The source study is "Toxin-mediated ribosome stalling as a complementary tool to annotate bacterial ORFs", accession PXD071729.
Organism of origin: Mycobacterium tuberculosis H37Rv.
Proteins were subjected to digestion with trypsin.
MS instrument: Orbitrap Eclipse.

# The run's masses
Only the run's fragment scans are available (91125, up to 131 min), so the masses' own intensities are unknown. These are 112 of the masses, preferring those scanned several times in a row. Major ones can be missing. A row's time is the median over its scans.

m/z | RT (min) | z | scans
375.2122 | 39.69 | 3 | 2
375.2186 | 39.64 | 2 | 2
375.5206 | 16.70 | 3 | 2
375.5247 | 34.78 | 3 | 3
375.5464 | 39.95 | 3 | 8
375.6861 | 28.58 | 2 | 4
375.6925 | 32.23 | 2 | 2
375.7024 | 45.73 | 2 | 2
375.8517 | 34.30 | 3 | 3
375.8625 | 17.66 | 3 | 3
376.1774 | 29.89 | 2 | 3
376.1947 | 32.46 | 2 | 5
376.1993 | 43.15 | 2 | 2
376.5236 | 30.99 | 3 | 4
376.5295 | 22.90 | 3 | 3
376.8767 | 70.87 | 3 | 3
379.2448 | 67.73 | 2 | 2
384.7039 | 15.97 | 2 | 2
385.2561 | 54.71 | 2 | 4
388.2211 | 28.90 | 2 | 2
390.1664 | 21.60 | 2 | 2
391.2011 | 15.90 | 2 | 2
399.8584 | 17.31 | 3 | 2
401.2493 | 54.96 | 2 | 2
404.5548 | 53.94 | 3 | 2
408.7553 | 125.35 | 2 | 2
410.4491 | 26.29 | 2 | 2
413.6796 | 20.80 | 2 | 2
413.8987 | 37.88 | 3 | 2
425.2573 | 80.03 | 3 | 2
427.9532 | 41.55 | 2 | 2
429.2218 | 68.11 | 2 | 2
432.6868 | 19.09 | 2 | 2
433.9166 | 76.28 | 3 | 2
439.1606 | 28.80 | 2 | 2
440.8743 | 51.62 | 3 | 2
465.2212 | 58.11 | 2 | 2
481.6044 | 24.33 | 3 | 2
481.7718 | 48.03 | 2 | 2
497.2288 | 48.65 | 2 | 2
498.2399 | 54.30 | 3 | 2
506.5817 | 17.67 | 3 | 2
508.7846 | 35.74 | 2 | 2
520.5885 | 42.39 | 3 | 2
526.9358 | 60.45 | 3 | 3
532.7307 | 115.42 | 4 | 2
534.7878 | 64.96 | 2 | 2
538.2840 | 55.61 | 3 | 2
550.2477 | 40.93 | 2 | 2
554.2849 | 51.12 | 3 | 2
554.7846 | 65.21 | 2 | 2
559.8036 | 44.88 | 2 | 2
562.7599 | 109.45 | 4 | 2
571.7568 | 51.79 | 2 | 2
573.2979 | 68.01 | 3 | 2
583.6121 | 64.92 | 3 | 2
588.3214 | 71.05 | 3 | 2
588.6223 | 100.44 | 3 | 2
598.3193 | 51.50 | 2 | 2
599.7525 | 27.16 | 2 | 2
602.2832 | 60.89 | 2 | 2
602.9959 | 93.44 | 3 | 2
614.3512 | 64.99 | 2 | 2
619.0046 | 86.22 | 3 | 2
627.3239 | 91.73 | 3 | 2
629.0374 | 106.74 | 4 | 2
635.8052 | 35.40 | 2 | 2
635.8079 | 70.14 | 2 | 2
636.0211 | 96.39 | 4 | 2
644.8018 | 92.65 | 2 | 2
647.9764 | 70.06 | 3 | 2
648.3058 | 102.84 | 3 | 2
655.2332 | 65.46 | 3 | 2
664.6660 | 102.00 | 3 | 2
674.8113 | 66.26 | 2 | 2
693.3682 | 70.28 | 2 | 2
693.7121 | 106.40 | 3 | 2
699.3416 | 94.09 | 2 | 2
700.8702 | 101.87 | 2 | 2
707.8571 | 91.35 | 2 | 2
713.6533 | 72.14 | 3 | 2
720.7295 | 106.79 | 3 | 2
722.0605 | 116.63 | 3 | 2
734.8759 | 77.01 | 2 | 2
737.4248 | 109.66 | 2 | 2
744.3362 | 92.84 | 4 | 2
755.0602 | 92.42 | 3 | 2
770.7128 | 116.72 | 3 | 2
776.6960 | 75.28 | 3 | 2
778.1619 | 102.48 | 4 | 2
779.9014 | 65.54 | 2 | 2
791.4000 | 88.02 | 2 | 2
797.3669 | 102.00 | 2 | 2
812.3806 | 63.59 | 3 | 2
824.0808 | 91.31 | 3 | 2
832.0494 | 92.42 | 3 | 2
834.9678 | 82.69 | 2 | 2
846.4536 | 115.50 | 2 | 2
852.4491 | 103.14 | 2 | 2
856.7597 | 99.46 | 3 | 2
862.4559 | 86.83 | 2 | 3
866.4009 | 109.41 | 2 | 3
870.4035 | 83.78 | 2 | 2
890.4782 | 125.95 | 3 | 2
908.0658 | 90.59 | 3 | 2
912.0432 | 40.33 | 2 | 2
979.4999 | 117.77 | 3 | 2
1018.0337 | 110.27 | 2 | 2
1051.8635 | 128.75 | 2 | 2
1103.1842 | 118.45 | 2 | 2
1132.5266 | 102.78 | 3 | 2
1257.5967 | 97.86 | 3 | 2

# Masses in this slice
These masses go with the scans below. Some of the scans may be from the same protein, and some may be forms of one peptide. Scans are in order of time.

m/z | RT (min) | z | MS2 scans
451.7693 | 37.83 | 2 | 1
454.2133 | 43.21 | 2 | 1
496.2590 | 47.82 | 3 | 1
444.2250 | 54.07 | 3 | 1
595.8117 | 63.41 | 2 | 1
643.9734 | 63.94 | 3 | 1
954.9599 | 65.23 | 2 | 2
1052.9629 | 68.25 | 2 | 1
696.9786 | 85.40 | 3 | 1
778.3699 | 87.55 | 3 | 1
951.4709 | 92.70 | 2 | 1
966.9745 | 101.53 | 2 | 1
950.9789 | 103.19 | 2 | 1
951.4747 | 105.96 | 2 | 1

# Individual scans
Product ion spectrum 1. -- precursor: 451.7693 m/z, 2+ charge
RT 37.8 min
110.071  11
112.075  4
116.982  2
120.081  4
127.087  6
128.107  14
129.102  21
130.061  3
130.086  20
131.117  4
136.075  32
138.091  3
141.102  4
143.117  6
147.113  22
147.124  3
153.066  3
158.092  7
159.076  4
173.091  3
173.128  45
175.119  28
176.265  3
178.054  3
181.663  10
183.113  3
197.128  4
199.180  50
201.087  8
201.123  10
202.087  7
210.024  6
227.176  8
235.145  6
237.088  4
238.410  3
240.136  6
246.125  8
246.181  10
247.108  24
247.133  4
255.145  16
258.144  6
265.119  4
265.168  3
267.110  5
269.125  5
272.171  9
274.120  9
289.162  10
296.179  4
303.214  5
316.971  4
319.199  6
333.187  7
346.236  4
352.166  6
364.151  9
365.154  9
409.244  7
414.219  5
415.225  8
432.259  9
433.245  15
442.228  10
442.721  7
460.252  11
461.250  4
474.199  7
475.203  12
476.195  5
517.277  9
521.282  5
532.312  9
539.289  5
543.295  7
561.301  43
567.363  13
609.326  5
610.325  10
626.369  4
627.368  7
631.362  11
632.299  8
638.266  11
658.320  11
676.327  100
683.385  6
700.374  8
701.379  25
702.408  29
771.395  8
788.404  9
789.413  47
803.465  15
Rank 1: VTGLVNTAK
Match probability: 99%
What each peak is: 147.113 = y1 | 319.199 = y3 | 433.245 = y4 | 532.312 = y5 | 702.408 = y7 | 803.465 = y8 | 201.123 = b2 | 258.144 = b3 | 129.102 = y1-H2O | 130.086 = y1-NH3 | 415.225 = y4-H2O | 183.113 = b2-H2O | 240.136 = b3-H2O | 173.128 = a2

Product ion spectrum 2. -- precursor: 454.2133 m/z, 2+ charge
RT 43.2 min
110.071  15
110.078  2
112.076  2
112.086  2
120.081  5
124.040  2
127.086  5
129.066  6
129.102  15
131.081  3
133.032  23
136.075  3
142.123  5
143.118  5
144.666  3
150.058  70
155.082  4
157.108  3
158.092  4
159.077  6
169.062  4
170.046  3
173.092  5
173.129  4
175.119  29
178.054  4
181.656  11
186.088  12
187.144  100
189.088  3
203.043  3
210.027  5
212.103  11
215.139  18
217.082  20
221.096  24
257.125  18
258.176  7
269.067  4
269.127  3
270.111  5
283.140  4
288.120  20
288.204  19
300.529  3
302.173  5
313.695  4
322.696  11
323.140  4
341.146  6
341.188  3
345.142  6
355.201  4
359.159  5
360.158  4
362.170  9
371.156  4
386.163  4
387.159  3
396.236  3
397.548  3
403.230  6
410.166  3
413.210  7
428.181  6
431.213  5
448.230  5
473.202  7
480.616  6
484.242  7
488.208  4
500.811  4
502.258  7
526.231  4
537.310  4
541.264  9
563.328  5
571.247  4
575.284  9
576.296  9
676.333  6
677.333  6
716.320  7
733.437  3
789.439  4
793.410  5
Rank 1: TISEAGQAM
Match probability: 99%
What each peak is: 150.058 = y1 | 221.096 = y2 | 215.139 = b2 | 302.173 = b3 | 431.213 = b4 | 502.258 = b5 | 413.210 = b4-H2O | 484.242 = b5-H2O | 541.264 = b6-H2O | 187.144 = a2 | 257.125 = internal AGQ | 270.111 = internal SEA-H2O | 288.120 = internal SEA | 345.142 = internal SEAG

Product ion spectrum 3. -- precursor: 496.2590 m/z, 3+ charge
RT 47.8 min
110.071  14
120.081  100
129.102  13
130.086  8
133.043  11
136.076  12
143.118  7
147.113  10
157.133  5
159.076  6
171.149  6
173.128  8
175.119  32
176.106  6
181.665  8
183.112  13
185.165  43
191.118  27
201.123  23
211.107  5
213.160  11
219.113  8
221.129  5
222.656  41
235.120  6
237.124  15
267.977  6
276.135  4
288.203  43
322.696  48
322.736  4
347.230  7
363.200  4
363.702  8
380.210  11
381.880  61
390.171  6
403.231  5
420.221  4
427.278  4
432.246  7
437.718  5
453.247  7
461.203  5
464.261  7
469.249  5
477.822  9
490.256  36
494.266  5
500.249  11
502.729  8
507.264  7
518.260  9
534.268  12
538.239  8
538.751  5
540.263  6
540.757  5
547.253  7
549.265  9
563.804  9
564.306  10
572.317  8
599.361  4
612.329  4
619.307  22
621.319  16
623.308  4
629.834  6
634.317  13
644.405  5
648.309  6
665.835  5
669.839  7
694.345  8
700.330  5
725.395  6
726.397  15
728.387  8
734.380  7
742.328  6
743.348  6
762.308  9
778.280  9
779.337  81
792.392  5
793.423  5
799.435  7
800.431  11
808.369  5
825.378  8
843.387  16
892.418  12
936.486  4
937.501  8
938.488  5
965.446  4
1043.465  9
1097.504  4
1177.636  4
Rank 1: EVDIRDDAELRR
Match probability: 98%
What each peak is: 175.119 = y1 | 222.656 = y3^2+ | 322.696 = y5^2+ | 380.210 = y6^2+ | 437.718 = y7^2+ | 572.317 = y9^2+ | 381.880 = y9^3+ | 629.834 = y10^2+ | 420.221 = y10^3+ | 453.247 = y11^3+ | 843.387 = b7 | 1043.465 = b9 | 427.278 = y3-NH3 | 507.264 = y8-NH3^2+ | 563.804 = y9-NH3^2+ | 621.319 = y10-NH3^2+ | 211.107 = b2-H2O | 825.378 = b7-H2O | 648.309 = b11-NH3^2+ | 201.123 = a2 | 490.256 = prec-H2O^3+ | 500.249 = internal DIRD | 564.306 = y9-NH3^2+ iso1
Probable co-eluting peptide: VLC(cam)TDDLR [z=2] - 213.160 = b2 | 288.203 = y2 | 403.231 = y3 | 518.260 = y4 | 619.307 = y5 | 779.337 = y6 | 892.418 = y7

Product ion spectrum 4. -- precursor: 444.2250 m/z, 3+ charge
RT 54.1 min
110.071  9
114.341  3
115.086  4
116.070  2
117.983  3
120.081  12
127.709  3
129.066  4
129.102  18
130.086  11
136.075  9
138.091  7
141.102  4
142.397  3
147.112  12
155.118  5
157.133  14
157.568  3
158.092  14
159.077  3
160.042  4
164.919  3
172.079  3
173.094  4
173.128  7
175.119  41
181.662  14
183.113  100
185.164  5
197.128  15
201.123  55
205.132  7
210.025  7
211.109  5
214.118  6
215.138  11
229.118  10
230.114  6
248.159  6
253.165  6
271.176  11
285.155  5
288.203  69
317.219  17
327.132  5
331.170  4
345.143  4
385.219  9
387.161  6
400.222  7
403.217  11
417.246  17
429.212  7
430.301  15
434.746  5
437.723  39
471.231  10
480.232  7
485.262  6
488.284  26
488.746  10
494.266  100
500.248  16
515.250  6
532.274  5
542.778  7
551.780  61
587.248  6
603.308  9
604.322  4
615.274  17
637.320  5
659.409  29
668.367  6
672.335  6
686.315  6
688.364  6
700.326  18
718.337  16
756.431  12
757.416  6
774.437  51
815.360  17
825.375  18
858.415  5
Compared with scan 3, the neutral mass is about 156.10 Da lighter. Recurring here: that scan's y1. Moved by the same mass, divided by the ion's charge: scan 3's y9^2+ to 494.266 (y8^2+ here), y10^2+ to 551.780 (y9^2+ here).
Rank 1: EVDIRDDAELR
Match probability: 99%
What each peak is: 175.119 = y1 | 288.203 = y2 | 417.246 = y3 | 488.284 = y4 | 603.308 = y5 | 718.337 = y6 | 437.723 = y7^2+ | 494.266 = y8^2+ | 551.780 = y9^2+ | 229.118 = b2 | 158.092 = y1-NH3 | 271.176 = y2-NH3 | 400.222 = y3-NH3 | 700.326 = y6-H2O | 429.212 = y7-NH3^2+ | 485.262 = y8-H2O^2+ | 542.778 = y9-H2O^2+ | 211.109 = b2-H2O | 825.375 = b7-H2O | 201.123 = a2 | 385.219 = internal DIR | 387.161 = internal RDD | 500.248 = internal DIRD

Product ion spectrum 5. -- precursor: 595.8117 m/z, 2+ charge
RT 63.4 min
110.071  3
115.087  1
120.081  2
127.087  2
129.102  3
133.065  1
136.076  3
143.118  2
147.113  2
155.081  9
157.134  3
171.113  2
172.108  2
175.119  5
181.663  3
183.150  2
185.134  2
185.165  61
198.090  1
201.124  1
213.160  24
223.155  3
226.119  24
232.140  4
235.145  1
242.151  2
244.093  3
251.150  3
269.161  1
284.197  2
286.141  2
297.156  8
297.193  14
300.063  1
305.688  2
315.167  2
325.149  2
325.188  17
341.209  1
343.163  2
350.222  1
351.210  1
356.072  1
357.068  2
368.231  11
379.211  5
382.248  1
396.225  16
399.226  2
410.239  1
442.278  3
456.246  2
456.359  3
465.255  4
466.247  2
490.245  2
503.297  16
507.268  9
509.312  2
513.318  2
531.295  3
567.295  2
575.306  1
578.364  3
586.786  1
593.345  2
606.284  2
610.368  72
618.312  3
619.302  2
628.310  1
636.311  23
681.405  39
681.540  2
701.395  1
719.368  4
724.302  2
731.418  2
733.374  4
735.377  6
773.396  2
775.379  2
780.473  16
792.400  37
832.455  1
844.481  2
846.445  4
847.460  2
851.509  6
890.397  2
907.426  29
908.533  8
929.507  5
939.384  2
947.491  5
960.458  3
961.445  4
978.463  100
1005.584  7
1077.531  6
Rank 1: LVADGVEQFGR
Match probability: 99%
What each peak is: 175.119 = y1 | 232.140 = y2 | 379.211 = y3 | 507.268 = y4 | 636.311 = y5 | 735.377 = y6 | 792.400 = y7 | 907.426 = y8 | 978.463 = y9 | 1077.531 = y10 | 213.160 = b2 | 284.197 = b3 | 399.226 = b4 | 456.246 = b5 | 490.245 = y4-NH3 | 775.379 = y7-NH3 | 890.397 = y8-NH3 | 960.458 = y9-H2O | 961.445 = y9-NH3 | 185.165 = a2 | 143.118 = internal VA-CO | 171.113 = internal VA | 244.093 = internal ADG | 286.141 = internal VAD | 343.163 = internal VADG | 120.081 = Imm-F
Probable co-eluting peptide: LAPGAVAPAPLGR [z=2] - 410.239 = b5 | 442.278 = y4 | 509.312 = b6 | 513.318 = y5 | 610.368 = y6 | 681.405 = y7 | 780.473 = y8 | 851.509 = y9 | 908.533 = y10 | 1005.584 = y11

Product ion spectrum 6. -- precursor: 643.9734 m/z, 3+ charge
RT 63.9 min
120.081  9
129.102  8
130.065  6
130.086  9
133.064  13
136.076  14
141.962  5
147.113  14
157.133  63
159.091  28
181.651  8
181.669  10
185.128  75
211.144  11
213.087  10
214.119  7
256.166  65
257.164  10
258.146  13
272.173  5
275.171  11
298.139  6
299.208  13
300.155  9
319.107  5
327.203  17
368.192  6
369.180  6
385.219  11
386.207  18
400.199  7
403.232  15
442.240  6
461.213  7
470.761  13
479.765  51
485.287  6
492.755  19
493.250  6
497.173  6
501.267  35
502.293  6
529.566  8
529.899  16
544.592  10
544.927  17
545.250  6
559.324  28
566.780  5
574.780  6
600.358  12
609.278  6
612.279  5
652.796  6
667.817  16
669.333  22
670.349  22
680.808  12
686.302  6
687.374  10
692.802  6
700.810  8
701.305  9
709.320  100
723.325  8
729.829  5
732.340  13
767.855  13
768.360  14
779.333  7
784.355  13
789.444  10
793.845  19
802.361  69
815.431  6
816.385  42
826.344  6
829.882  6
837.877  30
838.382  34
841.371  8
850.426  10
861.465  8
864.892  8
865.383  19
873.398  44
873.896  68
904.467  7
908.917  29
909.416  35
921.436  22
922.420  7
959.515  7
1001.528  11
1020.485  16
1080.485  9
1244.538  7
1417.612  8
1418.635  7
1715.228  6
Rank 1: LAAAWGGSGSEAYQGVQQK with a sodium ion in place of a proton (+21.982 Da) (unlocalised)
Match probability: 90%
What each peak is: 147.113 = y1 | 275.171 = y2 | 403.232 = y3 | 502.293 = y4 | 559.324 = y5 | 687.374 = y6 | 680.808 = y13^2+ | 1417.612 = y14 | 709.320 = y14^2+ | 802.361 = y15^2+ | 837.877 = y16^2+ | 873.398 = y17^2+ | 908.917 = y18^2+ | 185.128 = b2 | 256.166 = b3 | 327.203 = b4 | 1080.485 = b12 | 129.102 = y1-H2O | 130.086 = y1-NH3 | 258.146 = y2-NH3 | 385.219 = y3-H2O | 386.207 = y3-NH3 | 670.349 = y6-NH3 | 700.810 = y14-NH3^2+ | 793.845 = y15-NH3^2+ | 864.892 = y17-NH3^2+ | 157.133 = a2 | 299.208 = a4 | 214.119 = internal AAA | 400.199 = internal AAAW | 136.076 = Imm-Y | 159.091 = Imm-W | 701.305 = y14-NH3^2+ iso1 | 838.382 = y16^2+ iso1 | 873.896 = y17^2+ iso1 | 909.416 = y18^2+ iso1

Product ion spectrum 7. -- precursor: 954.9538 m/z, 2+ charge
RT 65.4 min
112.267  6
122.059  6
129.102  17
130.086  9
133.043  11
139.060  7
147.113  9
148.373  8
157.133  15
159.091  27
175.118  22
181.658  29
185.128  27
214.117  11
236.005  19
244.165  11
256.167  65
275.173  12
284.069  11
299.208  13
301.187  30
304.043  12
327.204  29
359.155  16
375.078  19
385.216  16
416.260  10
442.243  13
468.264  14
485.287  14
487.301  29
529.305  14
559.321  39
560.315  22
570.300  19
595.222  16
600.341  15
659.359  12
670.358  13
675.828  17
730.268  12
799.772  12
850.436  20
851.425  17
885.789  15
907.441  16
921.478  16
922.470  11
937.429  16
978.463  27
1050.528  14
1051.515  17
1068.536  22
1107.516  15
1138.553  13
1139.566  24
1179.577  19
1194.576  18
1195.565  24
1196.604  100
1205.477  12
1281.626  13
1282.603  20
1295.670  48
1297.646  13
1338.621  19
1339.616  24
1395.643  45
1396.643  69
Compared with scan 6, the neutral mass is about 21.01 Da lighter. Recurring here: that scan's b2, b3, b4, y1, y2 and y5.
Rank 1: LAAAWGGSGSEAYQ(deam)GVQQK
Match probability: 85%
Competing matches: LAAAWGGSGSEAYQGVQ(deam)QK, 5%
The doubt is over which residue is modified.
What each peak is, taking the likeliest candidate: 147.113 = y1 | 275.173 = y2 | 559.321 = y5 | 851.425 = y7 | 922.470 = y8 | 1051.515 = y9 | 1138.553 = y10 | 1195.565 = y11 | 1282.603 = y12 | 1339.616 = y13 | 1396.643 = y14 | 185.128 = b2 | 256.167 = b3 | 327.204 = b4 | 570.300 = b6 | 129.102 = y1-H2O | 130.086 = y1-NH3 | 157.133 = a2 | 299.208 = a4 | 214.117 = internal AAA | 159.091 = Imm-W

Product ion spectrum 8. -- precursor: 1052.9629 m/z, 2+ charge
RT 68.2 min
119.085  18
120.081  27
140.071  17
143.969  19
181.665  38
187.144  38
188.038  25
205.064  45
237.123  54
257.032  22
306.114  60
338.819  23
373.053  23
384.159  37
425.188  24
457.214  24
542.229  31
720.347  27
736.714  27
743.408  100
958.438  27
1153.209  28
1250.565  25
Rank 1: TISEAGQAM(ox)ASTEGNVTGM(ox)FA
Match probability: 60%
Competing matches: something else, 40%
What each peak is: 237.123 = y2 | 384.159 = y3 | 542.229 = y5 | 958.438 = b10-H2O | 187.144 = a2 | 306.114 = internal M(ox)AS | 120.081 = Imm-F

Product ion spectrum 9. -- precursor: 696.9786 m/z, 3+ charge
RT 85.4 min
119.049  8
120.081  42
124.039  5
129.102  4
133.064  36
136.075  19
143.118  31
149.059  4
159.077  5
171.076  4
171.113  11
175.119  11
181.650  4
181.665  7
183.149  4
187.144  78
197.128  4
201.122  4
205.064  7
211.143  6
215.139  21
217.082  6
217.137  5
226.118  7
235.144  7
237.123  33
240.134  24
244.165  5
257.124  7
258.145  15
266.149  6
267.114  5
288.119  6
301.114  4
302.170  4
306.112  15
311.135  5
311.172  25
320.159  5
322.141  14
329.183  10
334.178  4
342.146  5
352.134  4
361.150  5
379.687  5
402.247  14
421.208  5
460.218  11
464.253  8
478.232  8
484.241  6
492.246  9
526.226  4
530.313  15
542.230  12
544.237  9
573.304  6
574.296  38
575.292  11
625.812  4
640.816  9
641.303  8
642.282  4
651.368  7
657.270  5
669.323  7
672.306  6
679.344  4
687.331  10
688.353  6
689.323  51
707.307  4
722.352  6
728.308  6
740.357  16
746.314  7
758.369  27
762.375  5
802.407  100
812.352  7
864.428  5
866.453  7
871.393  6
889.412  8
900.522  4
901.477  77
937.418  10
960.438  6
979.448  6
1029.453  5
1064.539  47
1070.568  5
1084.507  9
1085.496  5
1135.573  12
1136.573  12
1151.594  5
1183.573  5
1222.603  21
Rank 1: TISEAGQAMASTEGNVTGM(ox)FA
Match probability: 99%
What each peak is: 237.123 = y2 | 542.230 = y5 | 641.303 = y6 | 812.352 = y8 | 215.139 = b2 | 302.170 = b3 | 687.331 = b7 | 758.369 = b8 | 889.412 = b9 | 960.438 = b10 | 320.159 = y3-CH4SO | 478.232 = y5-CH4SO | 197.128 = b2-H2O | 484.241 = b5-H2O | 669.323 = b7-H2O | 740.357 = b8-H2O | 871.393 = b9-H2O | 1029.453 = b11-H2O | 187.144 = a2 | 257.124 = internal AGQ | 288.119 = internal SEA | 301.114 = internal EGN | 306.112 = internal TGM(ox) | 352.134 = internal GM(ox)F | 120.081 = Imm-F
Probable co-eluting peptide: GISAYVLDGDNLR [z=2] - 171.113 = b2 | 175.119 = y1 | 258.145 = b3 | 329.183 = b4 | 402.247 = y3 | 492.246 = b5 | 574.296 = y5 | 689.323 = y6 | 802.407 = y7 | 901.477 = y8 | 1064.539 = y9 | 1135.573 = y10 | 1222.603 = y11

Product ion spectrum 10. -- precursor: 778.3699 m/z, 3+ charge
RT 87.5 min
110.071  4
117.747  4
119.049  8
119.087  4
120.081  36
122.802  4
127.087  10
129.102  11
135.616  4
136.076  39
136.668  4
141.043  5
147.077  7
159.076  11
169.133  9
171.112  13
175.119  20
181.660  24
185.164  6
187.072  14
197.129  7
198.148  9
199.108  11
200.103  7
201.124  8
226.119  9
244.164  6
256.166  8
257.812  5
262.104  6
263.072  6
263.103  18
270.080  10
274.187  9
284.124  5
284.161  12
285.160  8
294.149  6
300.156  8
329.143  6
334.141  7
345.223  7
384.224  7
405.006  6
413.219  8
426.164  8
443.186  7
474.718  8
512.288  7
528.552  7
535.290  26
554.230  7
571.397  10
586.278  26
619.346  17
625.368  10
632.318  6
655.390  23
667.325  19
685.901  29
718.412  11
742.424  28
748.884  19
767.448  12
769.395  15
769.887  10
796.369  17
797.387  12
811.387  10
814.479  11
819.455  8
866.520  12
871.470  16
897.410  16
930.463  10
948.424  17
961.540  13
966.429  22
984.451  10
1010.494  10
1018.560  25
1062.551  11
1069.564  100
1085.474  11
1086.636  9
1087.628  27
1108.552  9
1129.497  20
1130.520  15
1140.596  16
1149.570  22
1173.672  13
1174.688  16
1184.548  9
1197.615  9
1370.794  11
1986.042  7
Rank 1: HGPFFPQC(cam)GGVSDQTVTELTR
Match probability: 90%
What each peak is: 175.119 = y1 | 619.346 = y5 | 718.412 = y6 | 819.455 = y7 | 1062.551 = y9 | 1149.570 = y10 | 586.278 = b5 | 811.387 = b7 | 1085.474 = b10 | 1184.548 = b11 | 110.071 = Imm-H | 120.081 = Imm-F
Probable co-eluting peptide: IAAAAGAVAAVAEQAPTESPAAAAVR [z=3] - 256.166 = b3 | 274.187 = y2 | 345.223 = y3 | 625.368 = b8 | 655.390 = y7 | 742.424 = y8 | 767.448 = b10 | 871.470 = y9 | 1069.564 = y11

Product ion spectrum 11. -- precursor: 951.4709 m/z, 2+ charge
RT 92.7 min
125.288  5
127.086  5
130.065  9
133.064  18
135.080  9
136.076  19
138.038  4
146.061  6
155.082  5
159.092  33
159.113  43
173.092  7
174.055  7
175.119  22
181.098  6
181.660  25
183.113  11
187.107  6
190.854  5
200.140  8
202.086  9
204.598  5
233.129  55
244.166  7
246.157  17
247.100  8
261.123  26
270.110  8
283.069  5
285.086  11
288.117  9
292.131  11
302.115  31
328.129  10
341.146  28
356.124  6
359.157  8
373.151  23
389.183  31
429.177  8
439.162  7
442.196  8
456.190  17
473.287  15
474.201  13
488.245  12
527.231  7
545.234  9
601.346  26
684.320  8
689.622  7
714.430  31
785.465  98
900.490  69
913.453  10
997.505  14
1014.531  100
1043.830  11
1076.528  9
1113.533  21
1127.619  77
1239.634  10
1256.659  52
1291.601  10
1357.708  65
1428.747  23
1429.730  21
Rank 1: WDATATELNN(deam)ALQNLAR
Match probability: 99%
What each peak is: 175.119 = y1 | 246.157 = y2 | 473.287 = y4 | 601.346 = y5 | 714.430 = y6 | 785.465 = y7 | 900.490 = y8 | 1014.531 = y9 | 1127.619 = y10 | 1256.659 = y11 | 1357.708 = y12 | 1428.747 = y13 | 302.115 = b2 | 373.151 = b3 | 474.201 = b4 | 545.234 = b5 | 997.505 = y9-NH3 | 1239.634 = y11-NH3 | 456.190 = b4-H2O | 527.231 = b5-H2O | 155.082 = internal AT-H2O | 173.092 = internal AT | 270.110 = internal DAT-H2O | 288.117 = internal DAT | 359.157 = internal DATA | 159.092 = Imm-W

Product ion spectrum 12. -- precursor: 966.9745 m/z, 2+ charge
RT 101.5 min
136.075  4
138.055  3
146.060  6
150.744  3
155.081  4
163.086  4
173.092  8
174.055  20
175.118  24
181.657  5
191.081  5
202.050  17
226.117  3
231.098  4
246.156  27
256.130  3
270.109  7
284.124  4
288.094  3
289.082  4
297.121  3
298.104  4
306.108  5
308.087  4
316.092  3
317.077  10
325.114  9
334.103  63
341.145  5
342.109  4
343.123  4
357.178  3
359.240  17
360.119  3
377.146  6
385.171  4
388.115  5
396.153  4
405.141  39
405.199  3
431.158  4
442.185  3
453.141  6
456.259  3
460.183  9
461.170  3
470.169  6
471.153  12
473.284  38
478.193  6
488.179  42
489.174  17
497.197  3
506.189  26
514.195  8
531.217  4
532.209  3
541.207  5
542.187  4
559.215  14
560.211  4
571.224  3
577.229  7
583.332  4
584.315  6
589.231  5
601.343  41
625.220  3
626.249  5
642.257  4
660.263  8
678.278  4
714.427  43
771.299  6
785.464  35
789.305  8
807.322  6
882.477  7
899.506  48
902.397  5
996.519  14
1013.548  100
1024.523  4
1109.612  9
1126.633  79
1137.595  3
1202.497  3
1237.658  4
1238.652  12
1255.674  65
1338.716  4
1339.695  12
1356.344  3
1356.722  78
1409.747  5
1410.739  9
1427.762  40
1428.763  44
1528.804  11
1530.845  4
Compared with scan 11, this peptide measures about 31.01 Da heavier. The peaks in common include that scan's y1, y2, y4, y5, y6 and y7.
Rank 1: W(diox)DATATELNNALQNLAR
Match probability: 90%
What each peak is: 175.118 = y1 | 246.156 = y2 | 359.240 = y3 | 473.284 = y4 | 601.343 = y5 | 714.427 = y6 | 785.464 = y7 | 899.506 = y8 | 1013.548 = y9 | 1126.633 = y10 | 1255.674 = y11 | 1356.722 = y12 | 1427.762 = y13 | 1528.804 = y14 | 334.103 = b2 | 405.141 = b3 | 506.189 = b4 | 577.229 = b5 | 678.278 = b6 | 807.322 = b7 | 456.259 = y4-NH3 | 584.315 = y5-NH3 | 882.477 = y8-NH3 | 996.519 = y9-NH3 | 1109.612 = y10-NH3 | 1237.658 = y11-H2O | 1238.652 = y11-NH3 | 1338.716 = y12-H2O | 1339.695 = y12-NH3 | 1409.747 = y13-H2O | 1410.739 = y13-NH3 | 316.092 = b2-H2O | 488.179 = b4-H2O | 559.215 = b5-H2O | 660.263 = b6-H2O | 789.305 = b7-H2O | 902.397 = b8-H2O | 1202.497 = b11-NH3 | 191.081 = a1 | 306.108 = a2 | 377.146 = a3 | 478.193 = a4 | 155.081 = internal AT-H2O | 173.092 = internal AT | 231.098 = internal TE | 357.178 = internal ELN | 1428.763 = y13 iso1

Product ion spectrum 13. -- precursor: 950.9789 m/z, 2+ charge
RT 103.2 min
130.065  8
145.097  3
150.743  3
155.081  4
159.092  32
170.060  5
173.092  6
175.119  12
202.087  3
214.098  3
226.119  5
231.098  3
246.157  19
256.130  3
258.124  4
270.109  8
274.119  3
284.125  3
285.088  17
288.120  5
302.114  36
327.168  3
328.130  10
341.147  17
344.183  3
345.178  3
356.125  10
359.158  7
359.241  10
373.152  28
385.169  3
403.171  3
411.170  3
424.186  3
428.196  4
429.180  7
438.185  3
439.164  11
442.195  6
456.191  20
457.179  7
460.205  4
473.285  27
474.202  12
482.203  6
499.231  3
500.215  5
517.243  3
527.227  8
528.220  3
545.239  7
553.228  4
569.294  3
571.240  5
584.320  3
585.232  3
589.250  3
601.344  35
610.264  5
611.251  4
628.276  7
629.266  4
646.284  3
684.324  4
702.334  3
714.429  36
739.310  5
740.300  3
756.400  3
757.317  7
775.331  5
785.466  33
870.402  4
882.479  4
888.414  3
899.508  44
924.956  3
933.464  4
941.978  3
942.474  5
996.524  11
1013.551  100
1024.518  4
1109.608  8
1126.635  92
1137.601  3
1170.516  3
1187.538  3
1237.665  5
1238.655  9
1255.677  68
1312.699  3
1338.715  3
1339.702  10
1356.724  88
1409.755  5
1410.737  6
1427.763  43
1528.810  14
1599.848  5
Against scan 11, this peptide measures about 0.98 Da lighter. Recurring here: scan 11's b4, b5, y1, y2, y4, y5, y6 and y7. Shifted by that mass: scan 11's y8 to 899.508, y9 to 1013.551, y10 to 1126.635, y11 to 1255.677, y12 to 1356.724.
Rank 1: WDATATELNNALQNLAR
Match probability: 99%
What each peak is: 175.119 = y1 | 246.157 = y2 | 359.241 = y3 | 473.285 = y4 | 601.344 = y5 | 714.429 = y6 | 785.466 = y7 | 899.508 = y8 | 1013.551 = y9 | 1126.635 = y10 | 1255.677 = y11 | 1356.724 = y12 | 1427.763 = y13 | 1528.810 = y14 | 1599.848 = y15 | 302.114 = b2 | 373.152 = b3 | 474.202 = b4 | 545.239 = b5 | 646.284 = b6 | 775.331 = b7 | 888.414 = b8 | 1187.538 = b11 | 584.320 = y5-NH3 | 882.479 = y8-NH3 | 996.524 = y9-NH3 | 1109.608 = y10-NH3 | 1237.665 = y11-H2O | 1238.655 = y11-NH3 | 1338.715 = y12-H2O | 1339.702 = y12-NH3 | 1409.755 = y13-H2O | 1410.737 = y13-NH3 | 756.400 = y14-NH3^2+ | 456.191 = b4-H2O | 527.227 = b5-H2O | 628.276 = b6-H2O | 757.317 = b7-H2O | 870.402 = b8-H2O | 1170.516 = b11-NH3 | 274.119 = a2 | 517.243 = a5 | 941.978 = prec-H2O^2+ | 942.474 = prec-NH3^2+ | 145.097 = internal AT-CO | 155.081 = internal AT-H2O | 173.092 = internal AT | 231.098 = internal TE | 270.109 = internal DAT-H2O | 288.120 = internal DAT | 344.183 = internal TEL | 345.178 = internal ATAT | 359.158 = internal DATA | 159.092 = Imm-W

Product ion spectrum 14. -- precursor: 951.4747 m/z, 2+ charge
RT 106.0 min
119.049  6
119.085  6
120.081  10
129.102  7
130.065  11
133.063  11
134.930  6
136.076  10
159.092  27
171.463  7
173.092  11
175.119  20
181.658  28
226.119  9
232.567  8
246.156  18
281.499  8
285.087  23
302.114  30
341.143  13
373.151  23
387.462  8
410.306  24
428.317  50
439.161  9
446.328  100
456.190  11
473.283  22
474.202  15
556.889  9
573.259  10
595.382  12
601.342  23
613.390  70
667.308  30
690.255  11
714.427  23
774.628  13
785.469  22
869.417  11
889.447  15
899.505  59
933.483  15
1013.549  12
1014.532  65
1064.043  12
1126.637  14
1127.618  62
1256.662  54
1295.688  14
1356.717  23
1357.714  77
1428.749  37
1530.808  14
Same precursor as scan 11, but 13 min later. A modification may sit on another residue here, which would move the fragments between the two sites. The peaks in common include scan 11's y5, y6, y7, y9, y10, y11, y12 and y13.
Rank 1: WDATATELN(deam)NALQNLAR
Match probability: 95%
What each peak is: 175.119 = y1 | 246.156 = y2 | 473.283 = y4 | 601.342 = y5 | 714.427 = y6 | 785.469 = y7 | 899.505 = y8 | 1014.532 = y9 | 1127.618 = y10 | 1256.662 = y11 | 1357.714 = y12 | 1428.749 = y13 | 302.114 = b2 | 373.151 = b3 | 474.202 = b4 | 456.190 = b4-H2O | 173.092 = internal AT | 159.092 = Imm-W

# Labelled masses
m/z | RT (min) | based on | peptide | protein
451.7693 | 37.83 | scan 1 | VTGLVNTAK | lprB
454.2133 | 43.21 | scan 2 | TISEAGQAM | esxA
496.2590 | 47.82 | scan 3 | EVDIRDDAELRR | Rv0687
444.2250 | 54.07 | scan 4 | EVDIRDDAELR | Rv0687
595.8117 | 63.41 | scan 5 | LVADGVEQFGR | Rv0687
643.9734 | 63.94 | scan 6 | LAAAWGGSGSEAYQGVQQK, carrying a sodium ion in place of a proton (+21.982 Da) at an undetermined site | esxA
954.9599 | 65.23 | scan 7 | LAAAWGGSGSEAYQ(deam)GVQQK (site uncertain) | esxA
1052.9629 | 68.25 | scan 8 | TISEAGQAM(ox)ASTEGNVTGM(ox)FA (uncertain) | esxA, if the peptide is right
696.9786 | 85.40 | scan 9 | TISEAGQAMASTEGNVTGM(ox)FA | esxA
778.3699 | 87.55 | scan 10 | HGPFFPQC(cam)GGVSDQTVTELTR | lprB
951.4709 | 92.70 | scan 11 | WDATATELNN(deam)ALQNLAR | esxA
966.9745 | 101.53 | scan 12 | W(diox)DATATELNNALQNLAR | esxA
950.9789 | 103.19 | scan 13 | WDATATELNNALQNLAR | esxA
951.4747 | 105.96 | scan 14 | WDATATELN(deam)NALQNLAR | esxA

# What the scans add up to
- Scans 1 and 10: 2 peptides of Putative lipoprotein LprB (lprB, P9WK53). These scans cover residues 48-77 of its 185 residues.
- Scans 2, 6, 7, 9, 11, 12, 13 and 14: 4 peptides of 6 kDa early secretory antigenic target (esxA, P9WNK7). These scans cover residues 39-95 of its 95 residues. Scan 8 may belong here too.
- Scans 3, 4 and 5: 3 peptides of Uncharacterized NAD-dependent oxidoreductase Rv0687 (Rv0687, P9WGS7). These scans cover residues 78-100 of its 275 residues.